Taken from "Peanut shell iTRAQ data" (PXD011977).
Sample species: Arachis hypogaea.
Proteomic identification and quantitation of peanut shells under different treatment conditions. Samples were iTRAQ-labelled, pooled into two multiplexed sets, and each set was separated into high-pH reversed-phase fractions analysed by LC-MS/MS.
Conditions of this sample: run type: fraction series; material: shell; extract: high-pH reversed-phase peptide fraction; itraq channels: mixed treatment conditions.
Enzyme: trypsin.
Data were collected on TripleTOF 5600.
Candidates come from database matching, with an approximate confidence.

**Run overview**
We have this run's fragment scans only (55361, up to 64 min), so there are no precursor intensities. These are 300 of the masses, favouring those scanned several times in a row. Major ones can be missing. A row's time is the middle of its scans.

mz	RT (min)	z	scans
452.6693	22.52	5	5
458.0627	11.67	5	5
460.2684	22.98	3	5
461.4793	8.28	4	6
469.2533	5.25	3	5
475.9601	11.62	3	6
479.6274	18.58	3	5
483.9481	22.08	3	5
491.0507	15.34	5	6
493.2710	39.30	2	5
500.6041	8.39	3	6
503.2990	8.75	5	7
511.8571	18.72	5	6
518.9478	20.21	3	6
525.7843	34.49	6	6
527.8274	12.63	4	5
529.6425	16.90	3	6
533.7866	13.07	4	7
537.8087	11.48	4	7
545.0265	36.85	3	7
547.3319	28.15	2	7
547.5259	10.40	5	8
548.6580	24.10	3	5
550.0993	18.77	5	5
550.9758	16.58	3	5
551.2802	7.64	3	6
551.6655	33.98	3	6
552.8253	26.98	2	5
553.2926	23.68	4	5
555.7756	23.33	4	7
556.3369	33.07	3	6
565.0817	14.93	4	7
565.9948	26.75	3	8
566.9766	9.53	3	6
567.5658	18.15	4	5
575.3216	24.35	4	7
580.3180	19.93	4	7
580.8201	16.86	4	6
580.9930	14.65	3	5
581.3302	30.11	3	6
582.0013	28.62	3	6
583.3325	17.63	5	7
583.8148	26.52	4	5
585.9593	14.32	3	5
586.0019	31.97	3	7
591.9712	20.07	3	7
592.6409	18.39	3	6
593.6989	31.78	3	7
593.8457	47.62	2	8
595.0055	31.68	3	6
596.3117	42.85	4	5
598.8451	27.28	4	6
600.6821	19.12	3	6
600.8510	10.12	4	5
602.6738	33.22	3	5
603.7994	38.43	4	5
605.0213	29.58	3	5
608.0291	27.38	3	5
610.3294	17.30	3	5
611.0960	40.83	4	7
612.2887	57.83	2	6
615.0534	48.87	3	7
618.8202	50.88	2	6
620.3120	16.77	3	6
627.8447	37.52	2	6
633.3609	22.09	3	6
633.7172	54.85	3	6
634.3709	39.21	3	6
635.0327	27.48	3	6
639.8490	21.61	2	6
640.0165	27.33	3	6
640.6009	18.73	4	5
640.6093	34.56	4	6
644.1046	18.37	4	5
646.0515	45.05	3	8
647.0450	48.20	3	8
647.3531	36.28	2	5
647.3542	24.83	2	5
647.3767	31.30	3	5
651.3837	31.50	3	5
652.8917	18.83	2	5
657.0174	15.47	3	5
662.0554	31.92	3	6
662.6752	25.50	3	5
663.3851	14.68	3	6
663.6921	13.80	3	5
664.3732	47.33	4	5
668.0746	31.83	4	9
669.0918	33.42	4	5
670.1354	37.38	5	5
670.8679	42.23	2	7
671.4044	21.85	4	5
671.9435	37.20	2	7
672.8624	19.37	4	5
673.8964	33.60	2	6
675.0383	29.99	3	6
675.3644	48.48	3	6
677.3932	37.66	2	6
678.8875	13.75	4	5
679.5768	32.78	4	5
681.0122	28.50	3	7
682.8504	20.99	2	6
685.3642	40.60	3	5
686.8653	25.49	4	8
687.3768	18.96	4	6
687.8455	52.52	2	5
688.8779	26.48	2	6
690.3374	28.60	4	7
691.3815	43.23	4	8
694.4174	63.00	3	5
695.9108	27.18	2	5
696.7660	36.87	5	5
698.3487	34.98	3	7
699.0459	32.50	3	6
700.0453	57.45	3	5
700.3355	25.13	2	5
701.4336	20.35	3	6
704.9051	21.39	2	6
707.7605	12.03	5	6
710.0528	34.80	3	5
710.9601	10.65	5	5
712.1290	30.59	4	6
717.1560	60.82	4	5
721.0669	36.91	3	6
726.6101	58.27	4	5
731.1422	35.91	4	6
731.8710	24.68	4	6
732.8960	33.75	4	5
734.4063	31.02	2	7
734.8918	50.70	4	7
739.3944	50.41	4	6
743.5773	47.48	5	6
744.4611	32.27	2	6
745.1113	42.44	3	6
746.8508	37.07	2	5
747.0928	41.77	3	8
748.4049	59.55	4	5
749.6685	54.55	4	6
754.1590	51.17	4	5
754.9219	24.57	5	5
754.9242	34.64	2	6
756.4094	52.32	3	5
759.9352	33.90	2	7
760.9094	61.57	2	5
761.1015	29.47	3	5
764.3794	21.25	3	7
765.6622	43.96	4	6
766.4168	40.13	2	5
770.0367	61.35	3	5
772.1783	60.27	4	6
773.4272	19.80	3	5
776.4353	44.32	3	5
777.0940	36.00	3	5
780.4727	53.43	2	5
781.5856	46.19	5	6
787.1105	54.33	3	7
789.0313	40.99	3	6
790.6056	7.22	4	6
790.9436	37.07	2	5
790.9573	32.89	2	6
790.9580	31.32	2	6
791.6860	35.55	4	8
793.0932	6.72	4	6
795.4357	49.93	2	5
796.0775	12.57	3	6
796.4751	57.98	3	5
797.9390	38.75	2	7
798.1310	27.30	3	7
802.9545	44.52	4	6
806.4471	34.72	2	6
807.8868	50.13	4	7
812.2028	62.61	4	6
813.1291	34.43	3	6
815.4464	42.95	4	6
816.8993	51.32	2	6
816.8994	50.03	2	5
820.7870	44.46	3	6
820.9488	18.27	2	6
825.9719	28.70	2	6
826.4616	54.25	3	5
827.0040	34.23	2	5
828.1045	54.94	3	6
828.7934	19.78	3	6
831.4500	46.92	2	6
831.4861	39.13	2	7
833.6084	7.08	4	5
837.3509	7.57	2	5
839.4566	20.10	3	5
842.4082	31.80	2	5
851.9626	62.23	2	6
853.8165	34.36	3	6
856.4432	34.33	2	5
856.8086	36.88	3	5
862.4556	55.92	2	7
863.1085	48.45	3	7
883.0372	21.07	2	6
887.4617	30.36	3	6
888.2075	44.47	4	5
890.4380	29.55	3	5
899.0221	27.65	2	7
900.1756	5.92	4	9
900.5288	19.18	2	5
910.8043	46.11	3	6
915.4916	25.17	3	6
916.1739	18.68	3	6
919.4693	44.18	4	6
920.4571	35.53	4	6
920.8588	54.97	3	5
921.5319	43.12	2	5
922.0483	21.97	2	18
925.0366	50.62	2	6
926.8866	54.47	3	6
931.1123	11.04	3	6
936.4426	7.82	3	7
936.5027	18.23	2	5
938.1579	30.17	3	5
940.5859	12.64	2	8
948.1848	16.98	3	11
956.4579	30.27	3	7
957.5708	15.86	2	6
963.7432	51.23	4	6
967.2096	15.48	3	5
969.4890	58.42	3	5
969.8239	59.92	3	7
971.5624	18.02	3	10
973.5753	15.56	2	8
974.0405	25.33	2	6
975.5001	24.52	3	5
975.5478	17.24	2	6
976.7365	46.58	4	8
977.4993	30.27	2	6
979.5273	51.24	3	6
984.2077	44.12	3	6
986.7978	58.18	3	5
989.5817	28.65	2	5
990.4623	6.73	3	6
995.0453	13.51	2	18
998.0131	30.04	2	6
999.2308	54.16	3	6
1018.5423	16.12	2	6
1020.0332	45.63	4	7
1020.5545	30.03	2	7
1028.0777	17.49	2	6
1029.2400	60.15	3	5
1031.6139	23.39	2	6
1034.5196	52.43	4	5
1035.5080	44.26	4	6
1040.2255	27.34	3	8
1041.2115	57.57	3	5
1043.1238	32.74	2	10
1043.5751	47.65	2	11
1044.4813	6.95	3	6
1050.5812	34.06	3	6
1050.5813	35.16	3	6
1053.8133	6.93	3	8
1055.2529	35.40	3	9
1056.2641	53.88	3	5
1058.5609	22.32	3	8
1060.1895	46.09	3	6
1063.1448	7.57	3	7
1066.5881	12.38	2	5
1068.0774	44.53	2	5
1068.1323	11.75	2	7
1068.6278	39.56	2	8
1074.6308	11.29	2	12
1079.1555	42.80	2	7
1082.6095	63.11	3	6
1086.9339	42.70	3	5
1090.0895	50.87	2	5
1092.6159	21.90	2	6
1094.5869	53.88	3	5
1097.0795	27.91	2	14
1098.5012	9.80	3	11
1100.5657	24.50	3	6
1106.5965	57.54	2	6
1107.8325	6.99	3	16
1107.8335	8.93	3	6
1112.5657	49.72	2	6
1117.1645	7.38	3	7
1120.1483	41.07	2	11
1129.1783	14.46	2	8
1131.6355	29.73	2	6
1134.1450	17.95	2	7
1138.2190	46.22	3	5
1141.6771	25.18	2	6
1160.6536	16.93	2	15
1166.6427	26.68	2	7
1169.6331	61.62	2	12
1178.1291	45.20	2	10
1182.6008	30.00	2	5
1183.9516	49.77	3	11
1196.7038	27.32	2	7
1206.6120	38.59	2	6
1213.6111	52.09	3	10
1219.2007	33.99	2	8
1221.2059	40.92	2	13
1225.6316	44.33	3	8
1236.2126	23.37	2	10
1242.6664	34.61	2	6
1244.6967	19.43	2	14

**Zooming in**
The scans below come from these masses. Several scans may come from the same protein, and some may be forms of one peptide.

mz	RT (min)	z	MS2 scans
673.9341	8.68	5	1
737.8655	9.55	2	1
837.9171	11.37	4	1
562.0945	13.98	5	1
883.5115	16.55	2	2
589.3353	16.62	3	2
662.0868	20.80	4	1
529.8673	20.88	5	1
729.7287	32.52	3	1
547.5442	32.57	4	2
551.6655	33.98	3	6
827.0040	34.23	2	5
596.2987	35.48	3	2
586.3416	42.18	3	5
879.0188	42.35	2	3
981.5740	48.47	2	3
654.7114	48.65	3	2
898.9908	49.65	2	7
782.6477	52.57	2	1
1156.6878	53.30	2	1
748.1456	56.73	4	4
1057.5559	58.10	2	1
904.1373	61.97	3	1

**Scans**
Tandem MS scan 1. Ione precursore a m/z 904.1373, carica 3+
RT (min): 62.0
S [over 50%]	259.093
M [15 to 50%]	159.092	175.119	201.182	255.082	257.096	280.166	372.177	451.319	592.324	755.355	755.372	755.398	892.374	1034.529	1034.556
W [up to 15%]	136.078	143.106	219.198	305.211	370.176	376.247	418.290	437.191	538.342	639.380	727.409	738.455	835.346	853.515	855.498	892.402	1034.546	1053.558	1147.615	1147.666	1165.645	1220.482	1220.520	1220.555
Peaks accounted for: 175.119 -> y1 +R; 835.346 -> y6; 892.374 -> y7 +G; 1220.520 -> y11; 376.247 -> b1 +(itraq8)-A; 592.324 -> b3 +SE; 755.398 -> b4 +Y; 1165.645 -> b8; 1034.546 -> b7-18; 1147.615 -> b8-18; 136.078 -> Y immonium; 159.092 -> W immonium; 305.211 -> intact tag
Potential peptides:
* (itraq8)-ASEYPLSIILVGVGDGPWDMMR - 90%

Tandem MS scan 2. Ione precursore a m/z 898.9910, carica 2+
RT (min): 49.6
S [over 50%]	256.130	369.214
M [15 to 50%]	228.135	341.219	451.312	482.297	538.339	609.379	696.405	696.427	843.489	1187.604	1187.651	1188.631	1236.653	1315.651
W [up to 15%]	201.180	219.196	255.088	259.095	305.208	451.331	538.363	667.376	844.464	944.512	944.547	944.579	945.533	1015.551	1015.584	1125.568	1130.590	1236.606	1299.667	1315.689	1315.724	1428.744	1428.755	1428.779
Peaks accounted for: -
Potential peptides: no reliable match

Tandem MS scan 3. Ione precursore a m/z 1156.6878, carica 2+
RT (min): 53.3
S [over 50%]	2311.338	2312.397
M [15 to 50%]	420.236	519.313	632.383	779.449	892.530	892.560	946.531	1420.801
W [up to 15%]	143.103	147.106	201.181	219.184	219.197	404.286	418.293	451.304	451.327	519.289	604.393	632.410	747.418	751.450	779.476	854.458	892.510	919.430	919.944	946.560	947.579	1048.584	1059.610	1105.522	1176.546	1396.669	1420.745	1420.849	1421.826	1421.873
Peaks accounted for: 451.304 -> y1 +K(itraq8); 854.458 -> y5; 1420.801 -> y11; 420.236 -> b1 +(itraq8)-D; 519.313 -> b2 +V; 632.383 -> b3 +I; 779.449 -> b4 +F; 892.530 -> b5 +L; 1048.584 -> y7-18; 604.393 -> a3
Potential peptides:
* (itraq8)-DVIFLPISGLVGTNMK(itraq8) - 90%

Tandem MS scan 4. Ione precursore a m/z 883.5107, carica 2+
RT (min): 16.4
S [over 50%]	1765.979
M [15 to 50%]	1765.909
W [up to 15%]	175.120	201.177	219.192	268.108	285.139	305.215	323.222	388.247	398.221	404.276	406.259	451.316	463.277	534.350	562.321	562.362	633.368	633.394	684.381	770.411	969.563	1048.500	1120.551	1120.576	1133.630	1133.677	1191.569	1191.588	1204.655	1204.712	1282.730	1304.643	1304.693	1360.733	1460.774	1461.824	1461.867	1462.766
Peaks accounted for: 175.120 -> y1 +R; 684.381 -> y6; 1133.630 -> y11; 1204.655 -> y12 +A; 1360.733 -> y14 +GV; 406.259 -> b1 +(itraq8)-T; 463.277 -> b2 +G; 633.394 -> b4 +VA; 969.563 -> b8; 534.350 -> a3
Potential peptides:
* (itraq8)-TGVAPPAAIPVPSER - 99%

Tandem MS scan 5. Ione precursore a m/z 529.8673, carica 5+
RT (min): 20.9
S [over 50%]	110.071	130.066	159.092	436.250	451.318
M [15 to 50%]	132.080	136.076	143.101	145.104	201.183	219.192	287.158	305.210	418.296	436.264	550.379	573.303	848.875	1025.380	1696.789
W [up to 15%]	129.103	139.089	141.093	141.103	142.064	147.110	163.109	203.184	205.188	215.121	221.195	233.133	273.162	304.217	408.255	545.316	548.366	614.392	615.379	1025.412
Peaks accounted for: 451.318 -> y1 +K(itraq8); 550.379 -> y2 +V; 436.250 -> b1 +(itraq8)-M; 573.303 -> b2 +H; 287.158 -> b2^2+; 1696.789 -> b11; 848.875 -> b11^2+; 408.255 -> a1; 545.316 -> a2; 110.071 -> H immonium; 136.076 -> Y immonium; 159.092 -> W immonium; 305.210 -> intact tag
Potential peptides:
* (itraq8)-MHVTMDRYENDWNVVK(itraq8) - 90%

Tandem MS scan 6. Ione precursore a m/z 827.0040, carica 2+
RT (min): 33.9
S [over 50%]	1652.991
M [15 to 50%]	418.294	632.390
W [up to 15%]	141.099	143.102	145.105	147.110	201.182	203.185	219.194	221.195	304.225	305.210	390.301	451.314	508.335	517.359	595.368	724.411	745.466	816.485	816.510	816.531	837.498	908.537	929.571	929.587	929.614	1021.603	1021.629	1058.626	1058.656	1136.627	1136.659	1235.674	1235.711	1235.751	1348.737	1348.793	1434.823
Peaks accounted for: 451.314 -> y1 +K(itraq8); 508.335 -> y2 +G; 595.368 -> y3 +S; 724.411 -> y4 +E; 837.498 -> y5 +L; 908.537 -> y6 +A; 1021.629 -> y7 +L; 1136.659 -> y8 +D; 1235.711 -> y9 +V; 418.294 -> b1 +(itraq8)-L; 517.359 -> b2 +V; 632.390 -> b3 +D; 745.466 -> b4 +L; 816.510 -> b5 +A; 929.587 -> b6 +L; 1058.626 -> b7 +E; 390.301 -> a1; 1652.991 -> precursor; 305.210 -> intact tag
Potential peptides:
* (itraq8)-LVDLALESGK(itraq8) - 99%

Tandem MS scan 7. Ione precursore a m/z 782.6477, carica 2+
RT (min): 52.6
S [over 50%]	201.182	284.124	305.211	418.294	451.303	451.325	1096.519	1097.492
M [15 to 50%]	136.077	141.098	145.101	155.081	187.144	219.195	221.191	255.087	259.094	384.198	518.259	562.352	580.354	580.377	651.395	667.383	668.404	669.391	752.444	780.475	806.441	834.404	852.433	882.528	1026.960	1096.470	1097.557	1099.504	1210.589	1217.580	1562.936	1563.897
Peaks accounted for: -
Potential peptides: not identified

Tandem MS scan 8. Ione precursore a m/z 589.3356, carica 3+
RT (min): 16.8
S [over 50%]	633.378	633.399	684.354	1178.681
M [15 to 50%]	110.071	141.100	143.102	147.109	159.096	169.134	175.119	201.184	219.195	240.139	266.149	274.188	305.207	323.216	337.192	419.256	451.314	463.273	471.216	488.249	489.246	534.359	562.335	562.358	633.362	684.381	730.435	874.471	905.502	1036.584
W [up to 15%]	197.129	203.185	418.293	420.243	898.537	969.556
Same neutral mass as scan 4, in a different charge state and at about the same time. Shared peaks include that scan's b2, b8 and y1.
Peaks accounted for: 175.119 -> y1 +R; 488.249 -> y4 +PSE; 684.354 -> y6 +PV; 1036.584 -> y10; 463.273 -> b2 +(itraq8)-TG; 562.358 -> b3 +V; 633.378 -> b4 +A; 730.435 -> b5 +P; 898.537 -> b7 +PA; 969.556 -> b8 +A; 471.216 -> y4-17; 534.359 -> a3; 266.149 -> internal-APP
Potential peptides:
* (itraq8)-TGVAPPAAIPVPSER - 99%

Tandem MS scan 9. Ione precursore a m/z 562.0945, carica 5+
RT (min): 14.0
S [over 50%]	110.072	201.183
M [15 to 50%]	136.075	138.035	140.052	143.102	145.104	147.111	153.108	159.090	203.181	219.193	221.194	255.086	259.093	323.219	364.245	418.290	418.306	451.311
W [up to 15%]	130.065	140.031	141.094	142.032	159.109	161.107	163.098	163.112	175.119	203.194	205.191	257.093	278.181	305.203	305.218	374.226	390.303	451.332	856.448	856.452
Peaks accounted for: -
Potential peptides: no confident match

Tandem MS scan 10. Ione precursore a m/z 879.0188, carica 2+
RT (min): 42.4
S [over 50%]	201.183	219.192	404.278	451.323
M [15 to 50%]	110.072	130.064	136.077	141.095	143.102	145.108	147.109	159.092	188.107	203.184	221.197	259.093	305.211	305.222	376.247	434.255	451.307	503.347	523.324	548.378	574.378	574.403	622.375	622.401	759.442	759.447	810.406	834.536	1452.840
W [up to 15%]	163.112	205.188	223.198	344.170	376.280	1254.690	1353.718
Peaks accounted for: 451.323 -> y1 +K(itraq8); 810.406 -> y4 +DED; 1254.690 -> y8; 404.278 -> b1 +(itraq8)-V; 503.347 -> b2 +V; 574.378 -> b3 +A; 834.536 -> b5 +IF; 376.280 -> a1; 305.211 -> intact tag
Potential peptides:
* (itraq8)-VVAIFIDEDK(itraq8) - 99%

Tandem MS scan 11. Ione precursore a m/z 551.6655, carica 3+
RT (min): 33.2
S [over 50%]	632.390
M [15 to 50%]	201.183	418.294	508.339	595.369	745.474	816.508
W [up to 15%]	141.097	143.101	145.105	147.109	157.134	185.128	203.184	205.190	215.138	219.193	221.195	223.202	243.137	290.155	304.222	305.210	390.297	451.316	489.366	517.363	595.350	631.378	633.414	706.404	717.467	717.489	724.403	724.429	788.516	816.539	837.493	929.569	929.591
Same neutral mass as scan 6, at another charge. Recurring here: that scan's b4, b5, b6, y1, y2, y3, y4 and y5.
Peaks accounted for: 451.316 -> y1 +K(itraq8); 508.339 -> y2 +G; 595.369 -> y3 +S; 724.403 -> y4 +E; 837.493 -> y5 +L; 418.294 -> b1 +(itraq8)-L; 517.363 -> b2 +V; 632.390 -> b3 +D; 745.474 -> b4 +L; 816.508 -> b5 +A; 929.591 -> b6 +L; 706.404 -> y4-18; 390.297 -> a1; 489.366 -> a2; 788.516 -> a5; 157.134 -> internal-LA-28; 185.128 -> internal-LA; 305.210 -> intact tag
Potential peptides:
* (itraq8)-LVDLALESGK(itraq8) - 99%

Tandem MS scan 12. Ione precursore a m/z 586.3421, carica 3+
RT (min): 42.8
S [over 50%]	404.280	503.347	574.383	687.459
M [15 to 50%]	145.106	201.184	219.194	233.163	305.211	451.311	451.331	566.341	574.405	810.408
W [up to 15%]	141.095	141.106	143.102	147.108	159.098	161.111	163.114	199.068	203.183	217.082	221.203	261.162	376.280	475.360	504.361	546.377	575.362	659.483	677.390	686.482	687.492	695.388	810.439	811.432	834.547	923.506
The same neutral mass as scan 10, in a different charge state and at about the same time. Recurring here: scan 10's b1, b2, b3, b5, y1 and y4.
Peaks accounted for: 451.311 -> y1 +K(itraq8); 566.341 -> y2 +D; 695.388 -> y3 +E; 810.408 -> y4 +D; 923.506 -> y5 +I; 677.390 -> y9^2+; 404.280 -> b1 +(itraq8)-V; 503.347 -> b2 +V; 574.383 -> b3 +A; 687.459 -> b4 +I; 834.547 -> b5 +F; 376.280 -> a1; 475.360 -> a2; 305.211 -> intact tag
Potential peptides:
* (itraq8)-VVAIFIDEDK(itraq8) - 99%

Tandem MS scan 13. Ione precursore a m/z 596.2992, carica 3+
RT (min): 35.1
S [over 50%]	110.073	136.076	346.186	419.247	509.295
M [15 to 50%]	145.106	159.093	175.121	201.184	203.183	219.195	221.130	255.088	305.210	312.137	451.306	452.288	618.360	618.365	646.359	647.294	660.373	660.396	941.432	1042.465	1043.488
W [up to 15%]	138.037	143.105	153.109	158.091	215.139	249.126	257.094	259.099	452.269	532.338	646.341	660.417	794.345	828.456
Peaks accounted for: 175.121 -> y1 +R; 346.186 -> y3 +GN; 647.294 -> y5 +WN(deam); 794.345 -> y6 +F; 941.432 -> y7 +F; 1042.465 -> y8 +T; 452.288 -> b1 +(itraq8)-F; 509.295 -> b2 +G; 646.359 -> b3 +H; 158.091 -> y1-17; 828.456 -> b5-18; 618.365 -> a3; 221.130 -> internal-TF-28; 249.126 -> internal-TF; 110.073 -> H immonium; 159.093 -> W immonium
Potential peptides:
* (itraq8)-FGHVTFFWN(deam)GNR - 98%

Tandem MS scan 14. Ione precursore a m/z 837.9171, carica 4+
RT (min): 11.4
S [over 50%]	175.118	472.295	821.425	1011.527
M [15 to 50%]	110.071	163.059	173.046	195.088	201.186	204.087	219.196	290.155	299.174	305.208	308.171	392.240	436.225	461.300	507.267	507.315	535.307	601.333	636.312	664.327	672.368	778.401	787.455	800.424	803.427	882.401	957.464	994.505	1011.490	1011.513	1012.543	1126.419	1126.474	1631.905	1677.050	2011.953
Peaks accounted for: 175.118 -> y1 +R; 472.295 -> y4 +PTV; 601.333 -> y5 +E; 672.368 -> y6 +A; 800.424 -> y7 +Q; 1011.527 -> y9 +PN; 392.240 -> b1 +(itraq8)-S; 994.505 -> y9-17; 299.174 -> internal-VQA
Potential peptides:
* (itraq8)-SNEMDEDPK(itraq8)QEVQAQPNQAEPTVR - 90%

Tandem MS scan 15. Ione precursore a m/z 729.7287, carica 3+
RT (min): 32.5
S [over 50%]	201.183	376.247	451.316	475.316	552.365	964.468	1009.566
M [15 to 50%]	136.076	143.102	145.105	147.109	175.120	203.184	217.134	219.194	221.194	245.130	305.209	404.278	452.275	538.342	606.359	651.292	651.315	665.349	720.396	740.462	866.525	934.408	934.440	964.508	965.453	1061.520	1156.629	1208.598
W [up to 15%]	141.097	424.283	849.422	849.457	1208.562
Peaks accounted for: 175.120 -> y1 +R; 665.349 -> y6; 404.278 -> b1 +(itraq8)-V; 136.076 -> Y immonium
Potential peptides:
* (itraq8)-VSVGDYEELIIPQGAHR - 60%
* (itraq8)-AEGQISDSSGSLGRSK(itraq8) - 5%
The fragments do not clearly separate these candidates.

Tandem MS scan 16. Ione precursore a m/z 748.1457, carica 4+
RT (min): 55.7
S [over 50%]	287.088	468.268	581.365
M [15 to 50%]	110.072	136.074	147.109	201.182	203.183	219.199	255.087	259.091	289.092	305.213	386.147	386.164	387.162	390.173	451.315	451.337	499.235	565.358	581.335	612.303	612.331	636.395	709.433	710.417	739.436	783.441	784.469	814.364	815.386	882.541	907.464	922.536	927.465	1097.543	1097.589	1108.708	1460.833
Peaks accounted for: 612.331 -> y6; 814.364 -> y8 +SD; 927.465 -> y9 +L; 1097.589 -> y11 +GL; 1460.833 -> y14 +HLI; 468.268 -> b1 +(itraq8)-Y; 581.365 -> b2 +I; 709.433 -> b3 +Q; 110.072 -> H immonium; 136.074 -> Y immonium; 305.213 -> intact tag
Potential peptides:
* (itraq8)-YIQESFAN(deam)GTLHLIGLLSDGGVHSR - 45%
* (itraq8)-YIQESFANGTLHLIGLLSDGGVHSR selected as M+1 - 15%
The extra dalton could be deamidation or an isotope peak.

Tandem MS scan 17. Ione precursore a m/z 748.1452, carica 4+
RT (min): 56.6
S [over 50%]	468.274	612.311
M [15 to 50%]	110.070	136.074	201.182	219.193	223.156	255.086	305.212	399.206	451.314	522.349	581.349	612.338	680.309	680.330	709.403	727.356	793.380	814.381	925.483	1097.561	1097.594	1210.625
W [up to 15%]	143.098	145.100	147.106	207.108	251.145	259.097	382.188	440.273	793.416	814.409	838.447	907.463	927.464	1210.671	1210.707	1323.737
Peaks accounted for: 399.206 -> y3 +HSR; 612.311 -> y6 +GGV; 727.356 -> y7 +D; 814.381 -> y8 +S; 927.464 -> y9 +L; 1097.561 -> y11 +GL; 1210.671 -> y12 +I; 1323.737 -> y13 +L; 468.274 -> b1 +(itraq8)-Y; 581.349 -> b2 +I; 709.403 -> b3 +Q; 838.447 -> b4 +E; 925.483 -> b5 +S; 382.188 -> y3-17; 907.463 -> b5-18; 440.273 -> a1; 110.070 -> H immonium; 136.074 -> Y immonium; 305.212 -> intact tag
Potential peptides:
* (itraq8)-YIQESFAN(deam)GTLHLIGLLSDGGVHSR - 70%
* (itraq8)-YIQESFANGTLHLIGLLSDGGVHSR selected as M+1 - 20%
The extra dalton could be deamidation or an isotope peak.

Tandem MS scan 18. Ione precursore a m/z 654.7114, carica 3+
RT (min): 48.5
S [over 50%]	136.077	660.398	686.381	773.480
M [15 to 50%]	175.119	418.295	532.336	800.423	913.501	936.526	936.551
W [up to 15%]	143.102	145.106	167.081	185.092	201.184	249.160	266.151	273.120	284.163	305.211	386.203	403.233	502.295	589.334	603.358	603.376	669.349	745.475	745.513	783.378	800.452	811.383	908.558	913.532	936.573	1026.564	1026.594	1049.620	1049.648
Peaks accounted for: 175.119 -> y1 +R; 403.233 -> y3 +LD; 502.295 -> y4 +V; 589.334 -> y5 +S; 686.381 -> y6 +P; 800.423 -> y7 +N; 913.501 -> y8 +L; 1026.594 -> y9 +L; 418.295 -> b1 +(itraq8)-I; 532.336 -> b2 +N; 603.376 -> b3 +A; 660.398 -> b4 +G; 773.480 -> b5 +I; 936.551 -> b6 +Y; 1049.620 -> b7 +L; 273.120 -> y2-17; 386.203 -> y3-17; 669.349 -> y6-17; 167.081 -> internal-PS-18; 185.092 -> internal-PS; 136.077 -> Y immonium; 305.211 -> intact tag
Potential peptides:
* (itraq8)-INAGIYLLNPSVLDR - 99%

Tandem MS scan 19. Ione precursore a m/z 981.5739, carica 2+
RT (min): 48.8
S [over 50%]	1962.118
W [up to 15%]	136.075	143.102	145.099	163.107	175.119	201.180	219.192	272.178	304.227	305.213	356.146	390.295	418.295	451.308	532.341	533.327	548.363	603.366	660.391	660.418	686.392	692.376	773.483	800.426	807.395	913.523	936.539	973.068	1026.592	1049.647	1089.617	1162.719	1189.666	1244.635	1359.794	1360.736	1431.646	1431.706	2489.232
Same neutral mass as scan 18, at another charge and at about the same time. Shared peaks include scan 18's b3, b4, b5, b6, y1, y6, y7 and y9.
Peaks accounted for: 175.119 -> y1 +R; 686.392 -> y6; 800.426 -> y7 +N; 913.523 -> y8 +L; 1026.592 -> y9 +L; 1189.666 -> y10 +Y; 418.295 -> b1 +(itraq8)-I; 532.341 -> b2 +N; 603.366 -> b3 +A; 660.391 -> b4 +G; 773.483 -> b5 +I; 936.539 -> b6 +Y; 1049.647 -> b7 +L; 1162.719 -> b8 +L; 390.295 -> a1; 973.068 -> precursor-17^2+; 136.075 -> Y immonium; 305.213 -> intact tag
Potential peptides:
* (itraq8)-INAGIYLLNPSVLDR - 99%

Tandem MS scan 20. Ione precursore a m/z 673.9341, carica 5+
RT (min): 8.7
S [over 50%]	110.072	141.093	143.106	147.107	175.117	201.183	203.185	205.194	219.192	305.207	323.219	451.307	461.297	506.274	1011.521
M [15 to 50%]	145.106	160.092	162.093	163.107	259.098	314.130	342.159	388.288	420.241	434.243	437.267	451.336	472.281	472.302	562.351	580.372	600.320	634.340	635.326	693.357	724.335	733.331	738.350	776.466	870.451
Peaks accounted for: 175.117 -> y1 +R; 472.281 -> y4 +PTV; 1011.521 -> y9; 506.274 -> y9^2+; 635.326 -> b3 +(itraq8)-SNE
Potential peptides:
* (itraq8)-SNEM(ox)DEDPK(itraq8)QEVQAQPNQAEPTVR selected as M+1 - 40%

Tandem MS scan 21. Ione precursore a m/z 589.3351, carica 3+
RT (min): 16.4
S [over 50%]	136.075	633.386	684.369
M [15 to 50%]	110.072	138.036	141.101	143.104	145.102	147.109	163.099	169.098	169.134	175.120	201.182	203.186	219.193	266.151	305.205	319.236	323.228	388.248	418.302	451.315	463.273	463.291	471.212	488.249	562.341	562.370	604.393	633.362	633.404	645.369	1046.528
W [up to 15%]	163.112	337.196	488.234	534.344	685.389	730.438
Same precursor as scan 8 and at about the same time. Recurring here: scan 8's b2, b4, b5, y1, y4 and y6.
Peaks accounted for: 175.120 -> y1 +R; 488.249 -> y4 +PSE; 684.369 -> y6 +PV; 463.273 -> b2 +(itraq8)-TG; 562.341 -> b3 +V; 633.386 -> b4 +A; 730.438 -> b5 +P; 471.212 -> y4-17; 266.151 -> internal-APP
Potential peptides:
* (itraq8)-TGVAPPAAIPVPSER - 99%

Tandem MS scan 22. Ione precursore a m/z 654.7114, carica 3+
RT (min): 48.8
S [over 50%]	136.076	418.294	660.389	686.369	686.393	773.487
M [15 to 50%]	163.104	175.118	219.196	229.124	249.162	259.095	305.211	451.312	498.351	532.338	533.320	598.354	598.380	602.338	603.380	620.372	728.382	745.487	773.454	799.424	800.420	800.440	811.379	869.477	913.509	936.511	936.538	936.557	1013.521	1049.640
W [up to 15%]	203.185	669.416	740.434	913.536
The same precursor as scan 18 and at about the same time. The peaks in common include scan 18's b4, b5, b6, b7, y1, y6, y7 and y8.
Peaks accounted for: 175.118 -> y1 +R; 686.393 -> y6; 800.420 -> y7 +N; 913.509 -> y8 +L; 418.294 -> b1 +(itraq8)-I; 532.338 -> b2 +N; 603.380 -> b3 +A; 660.389 -> b4 +G; 773.487 -> b5 +I; 936.538 -> b6 +Y; 1049.640 -> b7 +L; 745.487 -> a5; 136.076 -> Y immonium; 305.211 -> intact tag
Potential peptides:
* (itraq8)-INAGIYLLNPSVLDR - 99%

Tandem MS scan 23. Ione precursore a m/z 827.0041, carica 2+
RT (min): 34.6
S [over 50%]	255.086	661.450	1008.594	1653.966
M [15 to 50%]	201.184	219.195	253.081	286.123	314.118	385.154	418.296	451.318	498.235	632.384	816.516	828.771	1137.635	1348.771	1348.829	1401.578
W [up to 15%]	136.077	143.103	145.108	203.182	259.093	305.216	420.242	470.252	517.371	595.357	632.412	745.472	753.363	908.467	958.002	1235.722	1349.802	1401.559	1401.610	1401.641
Same precursor as scan 6. The peaks in common include scan 6's b1, b2, b3, b4, b5, y1 and y9.
Peaks accounted for: 451.318 -> y1 +K(itraq8); 1235.722 -> y9; 418.296 -> b1 +(itraq8)-L; 517.371 -> b2 +V; 632.384 -> b3 +D; 745.472 -> b4 +L; 816.516 -> b5 +A
Potential peptides:
* (itraq8)-LVDLALESGK(itraq8) - 99%

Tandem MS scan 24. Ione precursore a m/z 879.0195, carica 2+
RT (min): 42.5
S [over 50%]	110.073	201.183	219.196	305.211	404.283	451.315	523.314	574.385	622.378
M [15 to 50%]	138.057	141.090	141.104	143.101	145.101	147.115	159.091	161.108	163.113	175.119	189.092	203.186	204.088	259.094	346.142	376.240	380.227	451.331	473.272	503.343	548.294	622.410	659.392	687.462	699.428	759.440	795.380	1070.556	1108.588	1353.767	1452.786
The same precursor as scan 10 and at about the same time. Shared peaks include that scan's b1, b2, b3 and y1.
Peaks accounted for: 451.315 -> y1 +K(itraq8); 1070.556 -> y6; 1353.767 -> y9 +VAI; 404.283 -> b1 +(itraq8)-V; 503.343 -> b2 +V; 574.385 -> b3 +A; 687.462 -> b4 +I; 305.211 -> intact tag
Potential peptides:
* (itraq8)-VVAIFIDEDK(itraq8) - 99%

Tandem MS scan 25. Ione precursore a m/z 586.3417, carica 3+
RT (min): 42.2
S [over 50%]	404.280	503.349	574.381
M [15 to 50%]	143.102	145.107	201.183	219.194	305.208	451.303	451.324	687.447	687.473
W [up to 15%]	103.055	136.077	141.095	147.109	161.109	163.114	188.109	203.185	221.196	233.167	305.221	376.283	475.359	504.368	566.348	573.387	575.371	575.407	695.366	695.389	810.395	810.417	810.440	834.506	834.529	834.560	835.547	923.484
The same precursor as scan 12. Recurring here: that scan's b1, b2, b3, b4, b5, y2, y3 and y4.
Peaks accounted for: 451.324 -> y1 +K(itraq8); 566.348 -> y2 +D; 695.389 -> y3 +E; 810.417 -> y4 +D; 923.484 -> y5 +I; 404.280 -> b1 +(itraq8)-V; 503.349 -> b2 +V; 574.381 -> b3 +A; 687.473 -> b4 +I; 834.529 -> b5 +F; 376.283 -> a1; 475.359 -> a2
Potential peptides:
* (itraq8)-VVAIFIDEDK(itraq8) - 99%

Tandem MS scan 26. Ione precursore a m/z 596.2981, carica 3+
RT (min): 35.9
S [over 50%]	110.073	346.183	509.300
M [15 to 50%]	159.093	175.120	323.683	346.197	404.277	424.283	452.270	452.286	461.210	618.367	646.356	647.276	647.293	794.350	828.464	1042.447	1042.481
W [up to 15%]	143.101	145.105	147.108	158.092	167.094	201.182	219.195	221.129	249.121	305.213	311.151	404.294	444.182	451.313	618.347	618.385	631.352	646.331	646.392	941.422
The same precursor as scan 13. Shared peaks include that scan's b2, b3, y1, y3, y5, y6, y7 and y8.
Peaks accounted for: 175.120 -> y1 +R; 346.183 -> y3 +GN; 461.210 -> y4 +N(deam); 647.293 -> y5 +W; 794.350 -> y6 +F; 941.422 -> y7 +F; 1042.481 -> y8 +T; 452.286 -> b1 +(itraq8)-F; 509.300 -> b2 +G; 646.356 -> b3 +H; 323.683 -> b3^2+; 158.092 -> y1-17; 444.182 -> y4-17; 828.464 -> b5-18; 424.283 -> a1; 618.367 -> a3; 221.129 -> internal-TF-28; 249.121 -> internal-TF; 110.073 -> H immonium; 159.093 -> W immonium; 305.213 -> intact tag
Potential peptides:
* (itraq8)-FGHVTFFWN(deam)GNR - 98%

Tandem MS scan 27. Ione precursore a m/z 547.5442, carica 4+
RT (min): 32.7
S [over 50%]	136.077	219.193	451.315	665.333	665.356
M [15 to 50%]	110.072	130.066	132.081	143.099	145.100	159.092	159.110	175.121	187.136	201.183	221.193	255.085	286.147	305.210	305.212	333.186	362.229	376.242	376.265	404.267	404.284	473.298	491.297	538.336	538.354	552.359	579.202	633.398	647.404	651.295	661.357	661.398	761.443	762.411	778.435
Peaks accounted for: 175.121 -> y1 +R; 665.356 -> y6; 333.186 -> y6^2+; 778.435 -> y7 +I; 404.284 -> b1 +(itraq8)-V; 647.404 -> b4 +SVG; 473.298 -> b2-18; 110.072 -> H immonium; 136.077 -> Y immonium
Potential peptides:
* (itraq8)-VSVGDYEELIIPQGAHR - 90%

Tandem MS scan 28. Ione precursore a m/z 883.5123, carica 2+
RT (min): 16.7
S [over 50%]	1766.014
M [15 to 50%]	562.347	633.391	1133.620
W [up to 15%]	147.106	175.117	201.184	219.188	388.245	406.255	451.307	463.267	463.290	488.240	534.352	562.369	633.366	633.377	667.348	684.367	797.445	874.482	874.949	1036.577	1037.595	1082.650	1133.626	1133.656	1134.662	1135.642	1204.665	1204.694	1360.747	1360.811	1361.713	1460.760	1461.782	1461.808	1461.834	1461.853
The same precursor as scan 4 and at about the same time. The peaks in common include scan 4's b1, b4, y1, y6, y11, y12 and y14.
Peaks accounted for: 175.117 -> y1 +R; 488.240 -> y4 +PSE; 684.367 -> y6 +PV; 797.445 -> y7 +I; 1036.577 -> y10 +PAA; 1133.626 -> y11 +P; 1204.665 -> y12 +A; 1360.747 -> y14 +GV; 406.255 -> b1 +(itraq8)-T; 463.290 -> b2 +G; 562.347 -> b3 +V; 633.391 -> b4 +A; 1082.650 -> b9; 667.348 -> y6-17; 534.352 -> a3; 1766.014 -> precursor
Potential peptides:
* (itraq8)-TGVAPPAAIPVPSER - 99%

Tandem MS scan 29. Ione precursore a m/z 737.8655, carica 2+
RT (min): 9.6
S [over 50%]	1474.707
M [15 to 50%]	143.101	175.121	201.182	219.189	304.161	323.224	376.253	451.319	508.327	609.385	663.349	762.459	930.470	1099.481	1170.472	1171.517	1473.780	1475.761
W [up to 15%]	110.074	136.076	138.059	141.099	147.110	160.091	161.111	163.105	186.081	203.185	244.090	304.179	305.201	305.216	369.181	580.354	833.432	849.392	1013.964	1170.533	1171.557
Peaks accounted for: 175.121 -> y1 +R; 304.161 -> y2 +E; 1099.481 -> y9; 376.253 -> b1 +(itraq8)-A; 663.349 -> b4 +GTE; 1171.557 -> b8; 136.076 -> Y immonium; 305.216 -> intact tag
Potential peptides:
* (itraq8)-AGTEVMYDER - 90%

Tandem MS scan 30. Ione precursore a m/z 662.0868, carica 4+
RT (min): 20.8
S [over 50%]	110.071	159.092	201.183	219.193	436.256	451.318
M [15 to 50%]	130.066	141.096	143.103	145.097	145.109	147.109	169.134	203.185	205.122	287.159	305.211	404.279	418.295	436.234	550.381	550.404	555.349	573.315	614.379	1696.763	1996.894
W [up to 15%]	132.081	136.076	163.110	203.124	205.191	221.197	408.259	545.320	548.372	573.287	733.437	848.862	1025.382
Same neutral mass as scan 5, in a different charge state and at about the same time. The peaks in common include scan 5's b1, b2, b2^2+, b11, y1 and y2.
Peaks accounted for: 451.318 -> y1 +K(itraq8); 550.381 -> y2 +V; 436.256 -> b1 +(itraq8)-M; 573.315 -> b2 +H; 287.159 -> b2^2+; 1696.763 -> b11; 1996.894 -> b13 +WN; 408.259 -> a1; 545.320 -> a2; 110.071 -> H immonium; 136.076 -> Y immonium; 159.092 -> W immonium; 305.211 -> intact tag
Potential peptides:
* (itraq8)-MHVTMDRYENDWNVVK(itraq8) - 90%

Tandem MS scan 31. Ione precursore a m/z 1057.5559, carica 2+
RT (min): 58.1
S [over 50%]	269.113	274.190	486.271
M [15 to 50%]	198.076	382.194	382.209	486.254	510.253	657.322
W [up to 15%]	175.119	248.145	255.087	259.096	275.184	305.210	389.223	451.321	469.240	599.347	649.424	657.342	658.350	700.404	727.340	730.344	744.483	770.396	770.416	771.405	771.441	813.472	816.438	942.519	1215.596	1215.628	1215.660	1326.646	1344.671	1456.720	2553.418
Peaks accounted for: -
Potential peptides: no peptide assigned

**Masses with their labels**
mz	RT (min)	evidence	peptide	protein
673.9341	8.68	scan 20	(itraq8)-SNEM(ox)DEDPK(itraq8)QEVQAQPNQAEPTVR selected as M+1 (only a guess)	a variant or close relative of Tr-type G domain-containing protein (A0A445DNE3), if the peptide is right
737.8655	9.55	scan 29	(itraq8)-AGTEVMYDER	SKI-interacting protein SKIP SNW domain-containing protein (A0A444YZQ5)
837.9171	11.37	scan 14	(itraq8)-SNEMDEDPK(itraq8)QEVQAQPNQAEPTVR	a variant or close relative of Tr-type G domain-containing protein (A0A445DNE3)
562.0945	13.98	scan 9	unassigned	-
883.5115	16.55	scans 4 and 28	(itraq8)-TGVAPPAAIPVPSER	SKI-interacting protein SKIP SNW domain-containing protein (A0A444YZQ5)
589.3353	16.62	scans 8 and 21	(itraq8)-TGVAPPAAIPVPSER	SKI-interacting protein SKIP SNW domain-containing protein (A0A444YZQ5)
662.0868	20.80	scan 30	(itraq8)-MHVTMDRYENDWNVVK(itraq8)	2,3-bisphosphoglycerate-independent phosphoglycerate mutase (A0A445DE35)
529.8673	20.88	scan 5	(itraq8)-MHVTMDRYENDWNVVK(itraq8)	2,3-bisphosphoglycerate-independent phosphoglycerate mutase (A0A445DE35)
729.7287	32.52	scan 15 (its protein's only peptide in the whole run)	(itraq8)-VSVGDYEELIIPQGAHR (uncertain)	J domain-containing protein (A0A445D6P8), if the peptide is right (rests on one peptide)
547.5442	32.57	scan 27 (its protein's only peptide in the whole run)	(itraq8)-VSVGDYEELIIPQGAHR	J domain-containing protein (A0A445D6P8) (rests on one peptide)
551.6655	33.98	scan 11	(itraq8)-LVDLALESGK(itraq8)	2,3-bisphosphoglycerate-independent phosphoglycerate mutase (A0A445DE35)
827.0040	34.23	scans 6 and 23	(itraq8)-LVDLALESGK(itraq8)	2,3-bisphosphoglycerate-independent phosphoglycerate mutase (A0A445DE35)
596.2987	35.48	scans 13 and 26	(itraq8)-FGHVTFFWN(deam)GNR	2,3-bisphosphoglycerate-independent phosphoglycerate mutase (A0A445DE35)
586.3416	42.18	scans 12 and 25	(itraq8)-VVAIFIDEDK(itraq8)	a variant or close relative of Tr-type G domain-containing protein (A0A445DNE3)
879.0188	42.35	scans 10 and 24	(itraq8)-VVAIFIDEDK(itraq8)	a variant or close relative of Tr-type G domain-containing protein (A0A445DNE3)
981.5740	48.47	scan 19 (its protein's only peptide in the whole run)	(itraq8)-INAGIYLLNPSVLDR	mannose-1-phosphate guanylyltransferase (A0A444YCY5) (rests on one peptide)
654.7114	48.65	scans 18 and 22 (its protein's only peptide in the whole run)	(itraq8)-INAGIYLLNPSVLDR	mannose-1-phosphate guanylyltransferase (A0A444YCY5) (rests on one peptide)
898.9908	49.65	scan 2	unassigned	-
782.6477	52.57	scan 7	unassigned	-
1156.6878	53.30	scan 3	(itraq8)-DVIFLPISGLVGTNMK(itraq8)	a variant or close relative of Tr-type G domain-containing protein (A0A445DNE3)
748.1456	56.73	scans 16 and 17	(itraq8)-YIQESFAN(deam)GTLHLIGLLSDGGVHSR (uncertain)	2,3-bisphosphoglycerate-independent phosphoglycerate mutase (A0A445DE35)
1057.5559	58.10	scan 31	unassigned	-
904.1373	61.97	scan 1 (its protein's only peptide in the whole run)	(itraq8)-ASEYPLSIILVGVGDGPWDMMR	RING-type domain-containing protein (A0A445DWW3) (rests on one peptide)

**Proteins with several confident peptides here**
- Scans 3, 10, 12, 14, 24 and 25: 3 peptides of Tr-type G domain-containing protein (Ahy_A03g010752, A0A445DNE3) or of its close relatives. Scan 20 may belong here too.
- Scans 4, 8, 21, 28 and 29: 2 peptides of SKI-interacting protein SKIP SNW domain-containing protein (Ahy_B05g074755, A0A444YZQ5). These scans cover residues 378-392 and 484-493 of its 639 residues.
- Scans 5, 6, 11, 13, 17, 23, 26 and 30: 4 peptides of 2,3-bisphosphoglycerate-independent phosphoglycerate mutase (Ahy_A04g018609, A0A445DE35). These scans cover residues 101-110, 119-143, 208-223 and 363-374 of its 560 residues. Scan 16 may belong here too.